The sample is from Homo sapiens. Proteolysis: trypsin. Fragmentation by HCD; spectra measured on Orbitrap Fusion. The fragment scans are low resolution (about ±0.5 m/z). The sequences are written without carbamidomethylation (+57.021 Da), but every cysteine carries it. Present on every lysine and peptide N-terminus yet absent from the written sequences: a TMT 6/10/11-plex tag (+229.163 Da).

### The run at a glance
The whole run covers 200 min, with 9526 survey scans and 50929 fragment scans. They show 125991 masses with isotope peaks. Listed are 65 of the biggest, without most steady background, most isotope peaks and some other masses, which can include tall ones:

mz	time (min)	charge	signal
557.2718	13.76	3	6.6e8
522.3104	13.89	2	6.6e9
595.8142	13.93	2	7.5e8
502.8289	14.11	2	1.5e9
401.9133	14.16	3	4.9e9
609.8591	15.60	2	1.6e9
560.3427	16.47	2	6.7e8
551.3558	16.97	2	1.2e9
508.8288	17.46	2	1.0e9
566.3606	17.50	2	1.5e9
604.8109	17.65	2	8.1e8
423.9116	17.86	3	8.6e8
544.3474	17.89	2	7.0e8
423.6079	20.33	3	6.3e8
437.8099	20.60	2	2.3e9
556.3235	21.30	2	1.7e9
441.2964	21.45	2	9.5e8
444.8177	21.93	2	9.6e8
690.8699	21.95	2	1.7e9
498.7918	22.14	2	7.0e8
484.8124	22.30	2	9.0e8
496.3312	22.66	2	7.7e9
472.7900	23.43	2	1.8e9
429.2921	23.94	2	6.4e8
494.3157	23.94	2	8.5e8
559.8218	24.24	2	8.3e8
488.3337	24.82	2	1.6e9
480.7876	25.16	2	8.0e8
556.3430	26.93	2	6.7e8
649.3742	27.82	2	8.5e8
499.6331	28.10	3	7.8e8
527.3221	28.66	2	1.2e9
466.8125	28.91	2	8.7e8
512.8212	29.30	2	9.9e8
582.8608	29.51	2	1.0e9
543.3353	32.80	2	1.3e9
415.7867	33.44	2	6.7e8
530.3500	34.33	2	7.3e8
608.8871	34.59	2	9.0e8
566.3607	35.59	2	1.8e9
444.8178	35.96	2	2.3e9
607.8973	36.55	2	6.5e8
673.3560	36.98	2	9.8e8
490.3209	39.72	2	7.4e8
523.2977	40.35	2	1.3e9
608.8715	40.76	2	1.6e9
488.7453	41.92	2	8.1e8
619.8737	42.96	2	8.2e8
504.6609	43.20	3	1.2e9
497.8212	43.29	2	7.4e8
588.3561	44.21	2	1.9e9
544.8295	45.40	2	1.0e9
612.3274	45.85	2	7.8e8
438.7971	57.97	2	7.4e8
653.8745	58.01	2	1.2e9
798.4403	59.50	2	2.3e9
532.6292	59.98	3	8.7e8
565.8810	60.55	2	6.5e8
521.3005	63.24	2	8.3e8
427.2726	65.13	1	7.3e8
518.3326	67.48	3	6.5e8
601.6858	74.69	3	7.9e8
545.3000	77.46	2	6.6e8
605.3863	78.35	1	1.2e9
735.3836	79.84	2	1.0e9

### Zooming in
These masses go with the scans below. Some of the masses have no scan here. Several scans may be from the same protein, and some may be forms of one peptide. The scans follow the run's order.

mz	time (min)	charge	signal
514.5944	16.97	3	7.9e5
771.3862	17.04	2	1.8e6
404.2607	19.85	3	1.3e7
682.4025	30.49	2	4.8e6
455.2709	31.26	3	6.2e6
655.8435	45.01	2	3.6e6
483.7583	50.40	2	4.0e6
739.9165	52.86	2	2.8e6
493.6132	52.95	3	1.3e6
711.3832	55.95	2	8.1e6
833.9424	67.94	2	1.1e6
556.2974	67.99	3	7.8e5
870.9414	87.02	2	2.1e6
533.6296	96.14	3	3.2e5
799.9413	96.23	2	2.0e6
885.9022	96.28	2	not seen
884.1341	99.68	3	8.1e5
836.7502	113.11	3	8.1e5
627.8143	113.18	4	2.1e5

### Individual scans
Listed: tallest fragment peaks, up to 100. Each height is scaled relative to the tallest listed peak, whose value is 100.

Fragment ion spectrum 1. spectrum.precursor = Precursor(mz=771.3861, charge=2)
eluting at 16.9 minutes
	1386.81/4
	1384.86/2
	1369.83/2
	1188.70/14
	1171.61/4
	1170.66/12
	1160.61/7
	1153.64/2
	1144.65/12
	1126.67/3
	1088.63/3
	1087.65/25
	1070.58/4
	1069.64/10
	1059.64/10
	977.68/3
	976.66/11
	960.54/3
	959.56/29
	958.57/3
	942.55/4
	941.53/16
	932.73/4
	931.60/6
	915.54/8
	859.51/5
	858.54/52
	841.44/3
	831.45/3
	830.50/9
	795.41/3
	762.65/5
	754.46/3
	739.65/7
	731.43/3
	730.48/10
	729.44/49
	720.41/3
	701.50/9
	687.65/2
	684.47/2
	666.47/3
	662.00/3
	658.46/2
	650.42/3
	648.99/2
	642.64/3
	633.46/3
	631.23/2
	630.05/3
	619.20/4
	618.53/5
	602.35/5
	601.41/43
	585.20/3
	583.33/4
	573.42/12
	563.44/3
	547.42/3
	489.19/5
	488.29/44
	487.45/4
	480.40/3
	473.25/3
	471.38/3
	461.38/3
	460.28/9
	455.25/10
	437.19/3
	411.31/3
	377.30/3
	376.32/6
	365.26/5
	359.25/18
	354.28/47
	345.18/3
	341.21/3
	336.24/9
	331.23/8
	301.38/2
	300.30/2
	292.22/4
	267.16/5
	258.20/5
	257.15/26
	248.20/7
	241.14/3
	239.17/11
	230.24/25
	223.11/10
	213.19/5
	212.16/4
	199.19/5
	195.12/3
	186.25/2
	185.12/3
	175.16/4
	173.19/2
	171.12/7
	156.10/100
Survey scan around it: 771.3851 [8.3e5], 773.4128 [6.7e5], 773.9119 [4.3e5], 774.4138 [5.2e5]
Putative peptide: EEIQETQTPTH
Confidence in the match: 0.99
What each peak is:
ion	m/z
y1	156.10
y2	257.15
y3	354.28
y4	455.25
y5++	292.22
y6	684.47
y8	941.53
b1	359.25
b2	488.29
b3	601.41
b4	729.44
b5	858.54
b6	959.56
b7	1087.65
b8	1188.70
b10	1386.81
y2-H2O	239.17
y3-H2O	336.24
y6-H2O	666.47
y7-H2O	795.41
b5-NH3	841.44
b7-H2O	1069.64
b8-H2O	1170.66
b10-NH3	1369.83
a1	331.23
a2	460.28
a3	573.42
a4	701.50
a5	830.50
a6	931.60
a7	1059.64
b2 isotope	489.19
b3 isotope	602.35
b4 isotope	730.48
b5 isotope	859.51
b6 isotope	960.54
b7 isotope	1088.63

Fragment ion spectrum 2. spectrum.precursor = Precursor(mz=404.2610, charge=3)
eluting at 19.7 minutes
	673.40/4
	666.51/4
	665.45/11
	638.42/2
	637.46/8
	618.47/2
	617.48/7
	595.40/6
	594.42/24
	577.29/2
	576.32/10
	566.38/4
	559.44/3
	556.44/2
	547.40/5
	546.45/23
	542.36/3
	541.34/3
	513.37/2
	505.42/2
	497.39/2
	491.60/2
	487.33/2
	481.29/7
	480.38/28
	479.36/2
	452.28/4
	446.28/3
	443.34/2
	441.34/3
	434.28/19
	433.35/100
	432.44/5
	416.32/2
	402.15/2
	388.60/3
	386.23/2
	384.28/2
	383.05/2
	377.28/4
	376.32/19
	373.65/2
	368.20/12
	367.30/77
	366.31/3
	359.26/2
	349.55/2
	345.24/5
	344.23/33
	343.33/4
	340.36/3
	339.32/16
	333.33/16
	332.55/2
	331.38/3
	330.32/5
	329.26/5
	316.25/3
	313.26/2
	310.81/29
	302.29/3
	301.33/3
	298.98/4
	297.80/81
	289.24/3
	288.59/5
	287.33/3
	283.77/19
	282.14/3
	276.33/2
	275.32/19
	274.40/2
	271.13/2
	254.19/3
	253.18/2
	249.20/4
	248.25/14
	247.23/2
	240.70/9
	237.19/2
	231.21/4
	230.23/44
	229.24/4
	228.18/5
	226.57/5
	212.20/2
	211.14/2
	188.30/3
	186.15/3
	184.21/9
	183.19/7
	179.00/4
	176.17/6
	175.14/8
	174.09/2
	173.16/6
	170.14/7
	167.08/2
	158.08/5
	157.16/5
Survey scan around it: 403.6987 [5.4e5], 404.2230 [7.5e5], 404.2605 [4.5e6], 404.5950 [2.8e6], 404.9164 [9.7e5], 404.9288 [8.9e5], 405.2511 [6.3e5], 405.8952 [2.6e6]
Putative peptide: HLNALGK
Confidence in the match: 0.99
What each peak is:
ion	m/z
y1	376.32
y2	433.35
y3	546.45
y4	617.48
b1	367.30
b1++	184.21
b2	480.38
b2++	240.70
b3	594.42
b3++	297.80
b4	665.45
b4++	333.33
b3-H2O	576.32
a1	339.32
a3	566.38
b1 isotope	368.20
y1 isotope	377.28
y2 isotope	434.28
b2 isotope	481.29
y3 isotope	547.40
b3-H2O isotope	577.29
b3 isotope	595.40
y4 isotope	618.47
b4 isotope	666.51

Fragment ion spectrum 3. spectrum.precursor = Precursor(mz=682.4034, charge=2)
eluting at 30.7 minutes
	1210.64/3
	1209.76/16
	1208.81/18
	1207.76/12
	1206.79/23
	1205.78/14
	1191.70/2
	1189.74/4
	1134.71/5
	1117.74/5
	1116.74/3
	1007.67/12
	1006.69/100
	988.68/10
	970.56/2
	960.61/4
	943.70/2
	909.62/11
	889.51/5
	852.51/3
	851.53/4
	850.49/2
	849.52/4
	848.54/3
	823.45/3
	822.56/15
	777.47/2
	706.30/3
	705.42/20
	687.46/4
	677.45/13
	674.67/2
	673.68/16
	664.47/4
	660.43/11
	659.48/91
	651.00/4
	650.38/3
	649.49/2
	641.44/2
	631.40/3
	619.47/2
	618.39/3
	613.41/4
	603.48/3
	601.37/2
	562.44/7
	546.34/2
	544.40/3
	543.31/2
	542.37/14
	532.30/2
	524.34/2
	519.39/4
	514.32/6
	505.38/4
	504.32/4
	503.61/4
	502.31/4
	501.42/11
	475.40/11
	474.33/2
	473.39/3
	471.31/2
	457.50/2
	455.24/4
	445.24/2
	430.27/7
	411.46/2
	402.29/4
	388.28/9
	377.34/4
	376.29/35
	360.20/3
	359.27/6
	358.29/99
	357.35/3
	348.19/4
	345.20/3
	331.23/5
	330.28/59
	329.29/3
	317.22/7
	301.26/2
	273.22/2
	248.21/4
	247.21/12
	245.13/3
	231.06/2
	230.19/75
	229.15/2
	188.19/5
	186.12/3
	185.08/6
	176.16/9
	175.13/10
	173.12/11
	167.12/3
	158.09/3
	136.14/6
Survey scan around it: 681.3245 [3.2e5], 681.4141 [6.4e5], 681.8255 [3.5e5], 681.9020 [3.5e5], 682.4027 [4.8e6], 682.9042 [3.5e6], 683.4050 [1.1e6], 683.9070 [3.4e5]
Putative peptide: QPSYPSVK
Confidence in the match: 0.99
What each peak is:
ion	m/z
y1	376.29
y2	475.40
y3	562.44
y4	659.48
y5	822.56
y6	909.62
y7	1006.69
b1	358.29
b3	542.37
b4	705.42
b6	889.51
b7	988.68
y3-H2O	544.40
y4-H2O	641.44
b3-H2O	524.34
b4-H2O	687.46
b7-H2O	970.56
a1	330.28
a3	514.32
a4	677.45
a7	960.61
prec-H2O++	673.68
Y immonium	136.14
y1 isotope	377.34
b3 isotope	543.31
y4 isotope	660.43
b4 isotope	706.30
y5 isotope	823.45
y7 isotope	1007.67

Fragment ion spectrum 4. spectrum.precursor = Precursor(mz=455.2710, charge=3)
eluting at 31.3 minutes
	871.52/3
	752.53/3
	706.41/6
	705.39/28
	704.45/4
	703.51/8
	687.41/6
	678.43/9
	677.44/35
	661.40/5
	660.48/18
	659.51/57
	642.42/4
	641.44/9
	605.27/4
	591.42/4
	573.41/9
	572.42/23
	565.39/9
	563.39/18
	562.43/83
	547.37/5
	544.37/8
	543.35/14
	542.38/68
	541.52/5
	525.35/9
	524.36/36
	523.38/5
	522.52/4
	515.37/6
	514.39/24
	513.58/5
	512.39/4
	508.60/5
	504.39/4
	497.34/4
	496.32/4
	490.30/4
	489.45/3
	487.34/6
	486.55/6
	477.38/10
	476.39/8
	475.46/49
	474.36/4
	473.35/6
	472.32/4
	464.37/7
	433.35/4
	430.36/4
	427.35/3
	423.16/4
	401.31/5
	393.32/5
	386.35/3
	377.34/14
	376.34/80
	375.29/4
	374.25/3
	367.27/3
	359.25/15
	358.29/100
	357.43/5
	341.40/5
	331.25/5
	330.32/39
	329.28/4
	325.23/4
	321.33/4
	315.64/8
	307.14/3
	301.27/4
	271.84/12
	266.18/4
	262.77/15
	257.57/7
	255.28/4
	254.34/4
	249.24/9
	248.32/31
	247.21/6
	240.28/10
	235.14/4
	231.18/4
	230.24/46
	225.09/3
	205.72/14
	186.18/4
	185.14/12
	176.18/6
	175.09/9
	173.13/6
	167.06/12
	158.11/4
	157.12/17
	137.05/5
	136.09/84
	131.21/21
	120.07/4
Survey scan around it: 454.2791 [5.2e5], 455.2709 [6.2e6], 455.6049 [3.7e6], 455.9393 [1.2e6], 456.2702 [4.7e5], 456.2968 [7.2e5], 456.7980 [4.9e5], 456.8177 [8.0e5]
Same neutral mass as scan 3, in a different charge state. The peaks in common include scan 3's b1, b3, b4, y1, y2, y3 and y4.
Putative peptide: QPSYPSVK
Confidence in the match: 0.99
What each peak is:
ion	m/z
y1	376.34
y2	475.46
y3	562.43
y4	659.51
b1	358.29
b3	542.38
b3++	271.84
b4	705.39
y4-H2O	641.44
b3-H2O	524.36
a2	427.35
a3	514.39
a1 or y4++	330.32
Y immonium	136.09
y1 isotope	377.34
y2 isotope	476.39
b3 isotope	543.35
y3 isotope	563.39
y4 isotope	660.48
b4 isotope	706.41

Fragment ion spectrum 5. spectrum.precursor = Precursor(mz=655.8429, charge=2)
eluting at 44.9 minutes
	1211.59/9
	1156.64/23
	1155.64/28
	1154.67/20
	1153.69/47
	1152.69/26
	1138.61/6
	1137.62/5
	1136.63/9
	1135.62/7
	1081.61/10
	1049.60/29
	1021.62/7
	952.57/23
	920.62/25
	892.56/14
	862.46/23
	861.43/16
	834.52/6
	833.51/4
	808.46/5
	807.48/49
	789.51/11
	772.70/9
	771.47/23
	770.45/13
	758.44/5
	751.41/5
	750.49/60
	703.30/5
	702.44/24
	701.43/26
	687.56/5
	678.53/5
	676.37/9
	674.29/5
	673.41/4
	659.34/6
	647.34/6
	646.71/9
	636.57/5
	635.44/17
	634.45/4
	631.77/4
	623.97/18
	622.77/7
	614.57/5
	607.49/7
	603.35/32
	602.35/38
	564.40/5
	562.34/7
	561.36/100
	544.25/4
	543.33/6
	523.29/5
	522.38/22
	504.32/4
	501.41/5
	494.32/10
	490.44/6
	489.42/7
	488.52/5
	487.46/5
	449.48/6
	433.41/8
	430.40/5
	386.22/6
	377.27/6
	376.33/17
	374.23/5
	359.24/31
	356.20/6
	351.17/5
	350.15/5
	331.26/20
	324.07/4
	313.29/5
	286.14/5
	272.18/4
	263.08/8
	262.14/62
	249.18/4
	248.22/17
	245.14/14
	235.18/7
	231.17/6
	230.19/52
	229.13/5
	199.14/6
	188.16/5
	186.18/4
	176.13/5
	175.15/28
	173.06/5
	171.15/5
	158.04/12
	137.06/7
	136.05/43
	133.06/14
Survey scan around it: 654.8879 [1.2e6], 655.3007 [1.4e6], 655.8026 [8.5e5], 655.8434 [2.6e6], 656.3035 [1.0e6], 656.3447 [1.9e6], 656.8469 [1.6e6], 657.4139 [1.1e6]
Putative peptide: EYIDGLESR
Confidence in the match: 0.99
What each peak is:
ion	m/z
y1	175.15
y2	262.14
y5	561.36
y6	676.37
y7	789.51
y8	952.57
b1	359.24
b2	522.38
b3	635.44
b4	750.49
b5	807.48
b6	920.62
b7	1049.60
b8	1136.63
y2-NH3	245.14
y3-NH3	374.23
y5-H2O	543.33
y6-NH3	659.34
y7-H2O	771.47
a1	331.26
a2	494.32
a3	607.49
a6	892.56
a7	1021.62
prec-H2O++	646.71
Y immonium	136.05
b2 isotope	523.29
y5 isotope	562.34
b3 isotope	636.57
b4 isotope	751.41
b5 isotope	808.46
b8 isotope	1137.62

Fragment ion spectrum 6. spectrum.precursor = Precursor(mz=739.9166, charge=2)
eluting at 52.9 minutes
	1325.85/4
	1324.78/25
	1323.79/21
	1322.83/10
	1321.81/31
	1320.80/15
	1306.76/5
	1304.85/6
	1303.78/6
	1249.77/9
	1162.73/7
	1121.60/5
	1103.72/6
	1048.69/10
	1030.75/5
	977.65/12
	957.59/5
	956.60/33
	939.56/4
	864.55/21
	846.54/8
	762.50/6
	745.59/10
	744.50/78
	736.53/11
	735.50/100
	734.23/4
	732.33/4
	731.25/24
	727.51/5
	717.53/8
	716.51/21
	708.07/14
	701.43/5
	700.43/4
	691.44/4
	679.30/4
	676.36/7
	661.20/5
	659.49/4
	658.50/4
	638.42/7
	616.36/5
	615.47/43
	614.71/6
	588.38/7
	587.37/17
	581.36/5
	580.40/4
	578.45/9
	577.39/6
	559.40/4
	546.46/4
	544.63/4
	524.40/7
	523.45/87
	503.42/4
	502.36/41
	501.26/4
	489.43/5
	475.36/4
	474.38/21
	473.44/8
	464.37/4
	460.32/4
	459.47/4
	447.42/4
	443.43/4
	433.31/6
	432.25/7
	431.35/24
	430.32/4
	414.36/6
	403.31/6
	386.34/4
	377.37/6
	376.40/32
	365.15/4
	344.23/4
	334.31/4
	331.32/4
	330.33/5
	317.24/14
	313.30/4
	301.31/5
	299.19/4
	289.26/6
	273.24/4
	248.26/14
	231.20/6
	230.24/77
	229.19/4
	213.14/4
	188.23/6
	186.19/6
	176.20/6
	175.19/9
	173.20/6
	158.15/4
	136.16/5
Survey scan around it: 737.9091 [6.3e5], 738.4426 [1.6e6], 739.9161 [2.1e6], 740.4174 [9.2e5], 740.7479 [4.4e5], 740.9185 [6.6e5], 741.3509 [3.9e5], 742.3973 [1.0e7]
Putative peptide: SNALEPDFK
Confidence in the match: 0.99
What each peak is:
ion	m/z
y1	376.40
y2	523.45
y3	638.42
y4	735.50
y5	864.55
y6	977.65
y7	1048.69
y8	1162.73
b1	317.24
b2	431.35
b3	502.36
b4	615.47
b5	744.50
b7	956.60
b8	1103.72
y5-H2O	846.54
y7-H2O	1030.75
b2-NH3	414.36
b5-NH3	727.51
b7-NH3	939.56
a1	289.26
a2	403.31
a3	474.38
a4	587.37
a5	716.51
prec-H2O++	731.25
y1 isotope	377.37
b2 isotope	432.25
b3 isotope	503.42
y2 isotope	524.40
b4 isotope	616.36
y4 isotope	736.53
b5 isotope	745.59
b7 isotope	957.59

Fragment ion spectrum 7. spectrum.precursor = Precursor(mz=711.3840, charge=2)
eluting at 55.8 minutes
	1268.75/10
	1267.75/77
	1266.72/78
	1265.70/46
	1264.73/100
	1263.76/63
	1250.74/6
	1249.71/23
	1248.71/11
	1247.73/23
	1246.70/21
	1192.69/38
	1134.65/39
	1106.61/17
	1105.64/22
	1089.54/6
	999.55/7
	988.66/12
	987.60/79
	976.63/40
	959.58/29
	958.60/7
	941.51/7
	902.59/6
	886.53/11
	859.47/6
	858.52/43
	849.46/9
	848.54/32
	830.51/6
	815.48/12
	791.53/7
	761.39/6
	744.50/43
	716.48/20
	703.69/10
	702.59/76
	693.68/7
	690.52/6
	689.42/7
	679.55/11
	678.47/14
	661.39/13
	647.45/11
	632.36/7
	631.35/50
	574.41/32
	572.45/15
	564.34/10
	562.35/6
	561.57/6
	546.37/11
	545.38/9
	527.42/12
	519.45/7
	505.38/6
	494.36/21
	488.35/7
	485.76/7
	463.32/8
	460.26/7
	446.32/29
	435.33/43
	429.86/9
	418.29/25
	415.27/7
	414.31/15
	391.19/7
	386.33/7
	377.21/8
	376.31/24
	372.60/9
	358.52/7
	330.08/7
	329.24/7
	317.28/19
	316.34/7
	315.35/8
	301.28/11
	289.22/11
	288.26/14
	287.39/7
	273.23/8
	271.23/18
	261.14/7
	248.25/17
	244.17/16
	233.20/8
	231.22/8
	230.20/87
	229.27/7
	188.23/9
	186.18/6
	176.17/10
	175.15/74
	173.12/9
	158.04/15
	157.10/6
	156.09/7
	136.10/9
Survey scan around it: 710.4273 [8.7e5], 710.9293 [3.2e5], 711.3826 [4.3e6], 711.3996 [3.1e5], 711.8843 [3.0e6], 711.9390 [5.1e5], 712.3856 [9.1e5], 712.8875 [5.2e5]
Putative peptide: SEQGINEFLR
Confidence in the match: 0.99
What each peak is:
ion	m/z
y1	175.15
y2	288.26
y3	435.33
y4	564.34
y5	678.47
y6	791.53
y7	848.54
y8	976.63
y9	1105.64
b1	317.28
b2	446.32
b3	574.41
b4	631.35
b5	744.50
b6	858.52
b7	987.60
b8	1134.65
b9	1247.73
y2-NH3	271.23
y5-NH3	661.39
y8-H2O	958.60
a5	716.48
a2 or y3-NH3	418.29
a3 or y4-H2O	546.37
y8-NH3 or a7	959.58
prec-H2O++	702.59
b4 isotope	632.36
y7 isotope	849.46
b6 isotope	859.47
b7 isotope	988.66
y9 isotope	1106.61
b9 isotope	1248.71

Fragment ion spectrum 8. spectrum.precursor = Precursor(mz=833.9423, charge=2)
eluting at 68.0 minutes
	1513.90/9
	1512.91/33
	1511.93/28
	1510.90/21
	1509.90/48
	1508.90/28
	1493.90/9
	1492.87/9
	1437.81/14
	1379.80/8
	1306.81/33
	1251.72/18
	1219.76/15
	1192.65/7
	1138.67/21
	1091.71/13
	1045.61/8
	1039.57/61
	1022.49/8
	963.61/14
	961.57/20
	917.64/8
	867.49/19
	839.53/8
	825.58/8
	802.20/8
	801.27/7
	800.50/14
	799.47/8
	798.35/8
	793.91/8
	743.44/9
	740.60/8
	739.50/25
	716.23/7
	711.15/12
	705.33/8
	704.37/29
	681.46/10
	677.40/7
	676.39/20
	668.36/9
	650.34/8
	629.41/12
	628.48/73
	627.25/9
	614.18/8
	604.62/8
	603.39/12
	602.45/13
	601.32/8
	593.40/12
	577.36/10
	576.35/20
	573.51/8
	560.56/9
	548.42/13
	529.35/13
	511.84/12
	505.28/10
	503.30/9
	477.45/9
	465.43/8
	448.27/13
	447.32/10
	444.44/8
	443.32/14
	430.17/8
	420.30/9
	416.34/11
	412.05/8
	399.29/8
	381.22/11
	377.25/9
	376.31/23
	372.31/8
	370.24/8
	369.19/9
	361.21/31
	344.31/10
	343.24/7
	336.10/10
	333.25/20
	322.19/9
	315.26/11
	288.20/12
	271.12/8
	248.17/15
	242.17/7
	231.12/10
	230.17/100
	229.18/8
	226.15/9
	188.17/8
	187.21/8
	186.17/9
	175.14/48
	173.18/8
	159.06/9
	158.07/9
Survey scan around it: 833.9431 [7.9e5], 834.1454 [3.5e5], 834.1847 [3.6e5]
Putative peptide: MSQQYGDVLQIR
Confidence in the match: 0.99
What each peak is:
ion	m/z
y1	175.14
y2	288.20
y3	416.34
y4	529.35
y5	628.48
y6	743.44
y6++	372.31
y7	800.50
y8	963.61
y9	1091.71
y10	1219.76
y11	1306.81
b1	361.21
b2	448.27
b3	576.35
b4	704.37
b5	867.49
b7	1039.57
b8	1138.67
b9	1251.72
b10	1379.80
b11	1492.87
y3-NH3	399.29
b2-H2O	430.17
b7-NH3	1022.49
a1	333.25
a2	420.30
a3	548.42
a4	676.39
a5	839.53
b3 isotope	577.36
y5 isotope	629.41
b4 isotope	705.33
b11 isotope	1493.90

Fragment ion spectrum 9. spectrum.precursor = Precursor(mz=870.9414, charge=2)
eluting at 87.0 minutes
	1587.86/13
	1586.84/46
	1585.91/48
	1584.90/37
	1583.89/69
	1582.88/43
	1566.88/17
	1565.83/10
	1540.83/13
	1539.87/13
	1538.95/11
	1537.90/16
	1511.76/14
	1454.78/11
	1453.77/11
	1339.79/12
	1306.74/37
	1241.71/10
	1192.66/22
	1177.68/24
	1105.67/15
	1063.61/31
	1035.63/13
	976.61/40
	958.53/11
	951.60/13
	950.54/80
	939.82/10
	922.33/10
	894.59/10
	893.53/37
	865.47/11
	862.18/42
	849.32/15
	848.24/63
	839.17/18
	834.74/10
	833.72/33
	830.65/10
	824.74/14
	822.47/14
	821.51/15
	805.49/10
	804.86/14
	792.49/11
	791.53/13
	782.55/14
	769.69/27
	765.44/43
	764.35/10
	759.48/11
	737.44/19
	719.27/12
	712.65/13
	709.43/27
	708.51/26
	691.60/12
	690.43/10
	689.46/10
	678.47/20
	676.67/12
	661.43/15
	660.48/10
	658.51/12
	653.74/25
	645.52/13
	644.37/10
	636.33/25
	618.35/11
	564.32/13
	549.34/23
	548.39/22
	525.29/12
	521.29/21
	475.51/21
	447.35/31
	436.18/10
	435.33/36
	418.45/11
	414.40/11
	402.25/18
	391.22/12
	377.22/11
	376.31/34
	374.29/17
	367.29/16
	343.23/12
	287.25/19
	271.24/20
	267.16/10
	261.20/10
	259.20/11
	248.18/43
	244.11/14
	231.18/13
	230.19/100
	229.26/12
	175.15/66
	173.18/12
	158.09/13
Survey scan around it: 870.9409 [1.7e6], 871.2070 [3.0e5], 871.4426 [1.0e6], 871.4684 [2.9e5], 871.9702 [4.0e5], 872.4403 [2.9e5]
Against scan 7, the neutral mass is about 319.11 Da heavier. Recurring here: that scan's y1, y3, y4, y5, y6, y8 and y9. Shifted by that mass: that scan's b1 to 636.33 (b4 here), b2 to 765.44 (b5 here), b3 to 893.53 (b6 here), b4 to 950.54 (b7 here), b5 to 1063.61 (b8 here).
Putative peptide: GS(+27.99)FSEQGINEFLR
Confidence in the match: 0.75
Alternatives: GSFS(+27.99)EQGINEFLR, 0.15
Too few site-determining ions to place the modification firmly.
What each peak is, assuming the first:
ion	m/z
y1	175.15
y3	435.33
y4	564.32
y5	678.47
y6	791.53
y8	976.61
y9	1105.67
y10	1192.66
y11	1339.79
y12	1454.78
b1	287.25
b2	402.25
b3	549.34
b4	636.33
b5	765.44
b6	893.53
b7	950.54
b8	1063.61
b9	1177.68
b10	1306.74
b11	1453.77
b12	1566.88
y2-NH3	271.24
b4-H2O	618.35
a1	259.20
a2	374.29
a3	521.29
a5	737.44
a6	865.47
a8	1035.63
y5-NH3 or y11-H2O++	661.43
prec-H2O++	862.18
y3 isotope	436.18
b6 isotope	894.59
b7 isotope	951.60

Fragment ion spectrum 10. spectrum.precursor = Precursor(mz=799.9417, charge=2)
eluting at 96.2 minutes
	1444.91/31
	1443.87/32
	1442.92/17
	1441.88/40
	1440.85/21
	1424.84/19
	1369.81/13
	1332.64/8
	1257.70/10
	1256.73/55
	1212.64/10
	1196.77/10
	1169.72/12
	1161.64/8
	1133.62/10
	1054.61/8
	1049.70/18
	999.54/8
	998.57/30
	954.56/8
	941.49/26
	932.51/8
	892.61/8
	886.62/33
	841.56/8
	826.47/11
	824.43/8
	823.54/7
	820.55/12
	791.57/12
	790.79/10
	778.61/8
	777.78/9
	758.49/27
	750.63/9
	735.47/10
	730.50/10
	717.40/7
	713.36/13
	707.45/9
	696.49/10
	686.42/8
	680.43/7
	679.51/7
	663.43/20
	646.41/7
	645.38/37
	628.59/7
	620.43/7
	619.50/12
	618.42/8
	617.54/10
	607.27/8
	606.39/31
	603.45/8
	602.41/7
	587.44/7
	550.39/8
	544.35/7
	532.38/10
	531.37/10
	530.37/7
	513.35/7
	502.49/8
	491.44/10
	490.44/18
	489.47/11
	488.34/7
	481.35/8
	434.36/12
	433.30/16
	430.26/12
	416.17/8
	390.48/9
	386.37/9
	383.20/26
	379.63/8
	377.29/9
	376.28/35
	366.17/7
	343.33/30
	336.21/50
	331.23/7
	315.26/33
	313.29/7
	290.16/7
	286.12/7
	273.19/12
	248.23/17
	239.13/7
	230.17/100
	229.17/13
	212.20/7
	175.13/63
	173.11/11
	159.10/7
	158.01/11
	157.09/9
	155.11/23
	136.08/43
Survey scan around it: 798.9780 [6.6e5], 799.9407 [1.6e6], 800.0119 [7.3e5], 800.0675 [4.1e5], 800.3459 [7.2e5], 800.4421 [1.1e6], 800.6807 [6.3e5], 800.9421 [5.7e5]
Putative peptide: ISTNIQYFLDR
Confidence in the match: 0.99
What each peak is:
ion	m/z
y1	175.13
y2	290.16
y4	550.39
y5	713.36
y6	841.56
y7	954.56
y9	1169.72
y10	1256.73
b1	343.33
b2	430.26
b3	531.37
b4	645.38
b5	758.49
b6	886.62
b7	1049.70
b8	1196.77
b10	1424.84
y1-H2O	157.09
y2-NH3	273.19
y3-NH3	386.37
y6-H2O	823.54
y6-NH3	824.43
b3-H2O	513.35
a1	315.26
a4	617.54
a5	730.50
Y immonium	136.08
b4 isotope	646.41
y10 isotope	1257.70

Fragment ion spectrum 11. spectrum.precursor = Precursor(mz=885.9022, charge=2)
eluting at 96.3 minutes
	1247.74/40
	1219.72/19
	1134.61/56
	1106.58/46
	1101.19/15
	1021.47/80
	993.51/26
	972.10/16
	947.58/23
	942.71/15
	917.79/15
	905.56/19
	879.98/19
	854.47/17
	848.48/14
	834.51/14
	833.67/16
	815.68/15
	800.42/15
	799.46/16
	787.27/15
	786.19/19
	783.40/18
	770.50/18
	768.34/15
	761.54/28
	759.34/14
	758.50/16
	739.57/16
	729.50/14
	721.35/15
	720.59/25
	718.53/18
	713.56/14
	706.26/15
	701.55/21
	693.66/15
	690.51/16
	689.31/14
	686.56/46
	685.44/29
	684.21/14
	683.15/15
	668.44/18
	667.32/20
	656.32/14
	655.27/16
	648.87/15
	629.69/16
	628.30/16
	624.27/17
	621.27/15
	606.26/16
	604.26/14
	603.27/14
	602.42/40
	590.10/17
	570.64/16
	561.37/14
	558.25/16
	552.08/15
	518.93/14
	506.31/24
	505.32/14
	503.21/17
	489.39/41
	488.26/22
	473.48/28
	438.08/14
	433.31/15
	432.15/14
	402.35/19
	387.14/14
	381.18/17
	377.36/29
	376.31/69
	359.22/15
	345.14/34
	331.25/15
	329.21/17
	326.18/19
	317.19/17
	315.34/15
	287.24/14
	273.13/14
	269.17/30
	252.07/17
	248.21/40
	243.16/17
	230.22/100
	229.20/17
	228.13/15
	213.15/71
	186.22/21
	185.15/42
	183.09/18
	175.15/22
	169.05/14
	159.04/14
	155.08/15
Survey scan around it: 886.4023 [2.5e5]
Putative peptide: no confident match

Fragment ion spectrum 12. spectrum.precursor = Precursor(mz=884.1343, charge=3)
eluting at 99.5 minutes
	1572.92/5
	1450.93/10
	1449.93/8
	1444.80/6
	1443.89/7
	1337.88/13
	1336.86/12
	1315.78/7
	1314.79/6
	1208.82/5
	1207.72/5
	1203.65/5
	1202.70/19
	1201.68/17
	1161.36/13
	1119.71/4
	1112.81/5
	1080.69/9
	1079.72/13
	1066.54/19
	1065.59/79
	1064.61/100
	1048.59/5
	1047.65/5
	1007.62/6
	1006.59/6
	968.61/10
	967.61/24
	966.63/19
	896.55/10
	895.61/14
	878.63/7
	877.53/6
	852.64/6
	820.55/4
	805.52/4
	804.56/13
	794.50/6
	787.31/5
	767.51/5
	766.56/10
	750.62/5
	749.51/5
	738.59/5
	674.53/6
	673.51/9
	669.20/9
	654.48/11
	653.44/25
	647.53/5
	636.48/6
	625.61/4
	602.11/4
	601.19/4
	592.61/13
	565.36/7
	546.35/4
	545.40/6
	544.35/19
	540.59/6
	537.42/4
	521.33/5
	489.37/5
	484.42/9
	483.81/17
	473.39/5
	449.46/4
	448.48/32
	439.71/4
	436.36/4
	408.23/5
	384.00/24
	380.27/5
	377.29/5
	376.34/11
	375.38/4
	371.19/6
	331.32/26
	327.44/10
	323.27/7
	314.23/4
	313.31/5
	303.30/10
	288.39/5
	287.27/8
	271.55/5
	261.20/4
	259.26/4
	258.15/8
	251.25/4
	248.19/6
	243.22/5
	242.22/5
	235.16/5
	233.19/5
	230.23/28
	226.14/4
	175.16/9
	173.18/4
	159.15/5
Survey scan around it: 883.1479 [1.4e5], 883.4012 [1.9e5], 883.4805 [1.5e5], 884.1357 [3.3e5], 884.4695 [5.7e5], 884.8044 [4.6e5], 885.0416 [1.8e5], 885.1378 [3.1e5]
Putative peptide: TPPQLEALQELHPYMEGAQLR
Confidence in the match: 0.99
What each peak is:
ion	m/z
y1	175.16
y5	544.35
y6	673.51
y7	804.56
y8	967.61
y9	1064.61
y10	1201.68
y11	1314.79
y12	1443.89
b1	331.32
b4	653.44
b4++	327.44
b5	766.56
b5++	384.00
b6	895.61
b6++	448.48
b7	966.63
b8	1079.72
b9	1207.72
b10	1336.86
b10++	669.20
b11	1449.93
y10-H2O++	592.61
b4-NH3	636.48
b5-NH3	749.51
a1	303.30
a5	738.59
y5 isotope	545.40
b4 isotope	654.48
b5 isotope	767.51
y7 isotope	805.52
b6 isotope	896.55
y8 isotope	968.61
y9 isotope	1065.59
b8 isotope	1080.69
b9 isotope	1208.82
b10 isotope	1337.88
y12 isotope	1444.80

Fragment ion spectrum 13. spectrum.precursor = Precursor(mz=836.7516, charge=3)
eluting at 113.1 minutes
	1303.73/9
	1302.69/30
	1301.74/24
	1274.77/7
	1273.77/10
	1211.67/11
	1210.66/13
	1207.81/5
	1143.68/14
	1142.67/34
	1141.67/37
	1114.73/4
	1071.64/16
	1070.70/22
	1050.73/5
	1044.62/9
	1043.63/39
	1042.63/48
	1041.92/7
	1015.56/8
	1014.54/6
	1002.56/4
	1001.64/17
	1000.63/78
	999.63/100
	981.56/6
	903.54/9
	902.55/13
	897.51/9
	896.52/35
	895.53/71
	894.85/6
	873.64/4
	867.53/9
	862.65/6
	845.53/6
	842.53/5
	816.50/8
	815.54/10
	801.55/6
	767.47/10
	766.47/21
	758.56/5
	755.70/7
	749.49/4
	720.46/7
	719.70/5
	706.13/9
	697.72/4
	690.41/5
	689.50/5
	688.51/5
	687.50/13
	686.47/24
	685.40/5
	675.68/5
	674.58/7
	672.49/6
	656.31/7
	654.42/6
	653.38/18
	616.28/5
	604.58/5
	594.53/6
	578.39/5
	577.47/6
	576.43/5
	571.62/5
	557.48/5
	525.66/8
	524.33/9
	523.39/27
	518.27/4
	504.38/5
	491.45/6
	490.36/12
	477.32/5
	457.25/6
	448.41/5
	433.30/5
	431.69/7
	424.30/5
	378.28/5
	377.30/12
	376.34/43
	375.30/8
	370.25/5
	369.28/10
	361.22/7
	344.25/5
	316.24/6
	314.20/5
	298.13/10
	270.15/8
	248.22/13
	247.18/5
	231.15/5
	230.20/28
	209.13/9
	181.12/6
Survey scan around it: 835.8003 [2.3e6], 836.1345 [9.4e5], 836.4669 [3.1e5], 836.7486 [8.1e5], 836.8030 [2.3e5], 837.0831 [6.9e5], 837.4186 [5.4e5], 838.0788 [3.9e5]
Putative peptide: MEYLEFVCHAPSEYFK
Confidence in the match: 0.99
What each peak is:
ion	m/z
y1	376.34
y2	523.39
y3	686.47
y4	815.54
y5	902.55
y6	999.63
y7	1070.70
y8	1207.81
y8++	604.58
b1	361.22
b2	490.36
b3	653.38
b4	766.47
b5	895.53
b6	1042.63
b7	1141.67
b8	1301.74
y6-H2O	981.56
a5	867.53
y1 isotope	377.30
y2 isotope	524.33
b3 isotope	654.42
y3 isotope	687.50
b4 isotope	767.47
b5 isotope	896.52
y5 isotope	903.54
y6 isotope	1000.63
b6 isotope	1043.63
y7 isotope	1071.64
b7 isotope	1142.67

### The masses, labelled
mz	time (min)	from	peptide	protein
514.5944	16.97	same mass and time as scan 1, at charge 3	EEIQETQTPTH	NIFK
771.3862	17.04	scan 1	EEIQETQTPTH	NIFK
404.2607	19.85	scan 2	HLNALGK	URB1
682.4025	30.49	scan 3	QPSYPSVK	NIFK
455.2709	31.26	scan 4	QPSYPSVK	NIFK
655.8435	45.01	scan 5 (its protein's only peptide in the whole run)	EYIDGLESR	CREB3L4 (rests on one peptide)
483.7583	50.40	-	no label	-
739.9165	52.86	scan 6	SNALEPDFK	DAG1
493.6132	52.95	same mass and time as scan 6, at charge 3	SNALEPDFK	DAG1
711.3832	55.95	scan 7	SEQGINEFLR	PDIA6
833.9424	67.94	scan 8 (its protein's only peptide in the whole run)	MSQQYGDVLQIR	CYP1A1 (rests on one peptide)
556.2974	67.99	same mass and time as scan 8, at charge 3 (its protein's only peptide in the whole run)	MSQQYGDVLQIR	CYP1A1 (rests on one peptide)
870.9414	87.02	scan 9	GS(+27.99)FSEQGINEFLR (site uncertain)	PDIA6
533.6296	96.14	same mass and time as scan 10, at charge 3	ISTNIQYFLDR	PDK3
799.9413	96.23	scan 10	ISTNIQYFLDR	PDK3
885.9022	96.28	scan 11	no label	-
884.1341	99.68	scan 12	TPPQLEALQELHPYMEGAQLR	URB1
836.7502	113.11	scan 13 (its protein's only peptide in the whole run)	MEYLEFVCHAPSEYFK	GATAD1 (rests on one peptide)
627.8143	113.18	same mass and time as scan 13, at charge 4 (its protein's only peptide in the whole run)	MEYLEFVCHAPSEYFK	GATAD1 (rests on one peptide)

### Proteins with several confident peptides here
- Scans 1, 3 and 4: 2 peptides of MKI67 FHA domain-interacting nucleolar phosphoprotein (NIFK, Q9BYG3). These scans cover residues 140-147 and 272-282 of its 293 residues.
- Scans 2 and 12: 2 peptides of Nucleolar pre-ribosomal-associated protein 1 (URB1, O60287). These scans cover residues 1101-1121 and 1149-1155 of its 2271 residues.
- Scans 7 and 9: 2 peptides of Protein disulfide-isomerase A6 (PDIA6, Q15084). These scans cover residues 374-386 of its 440 residues.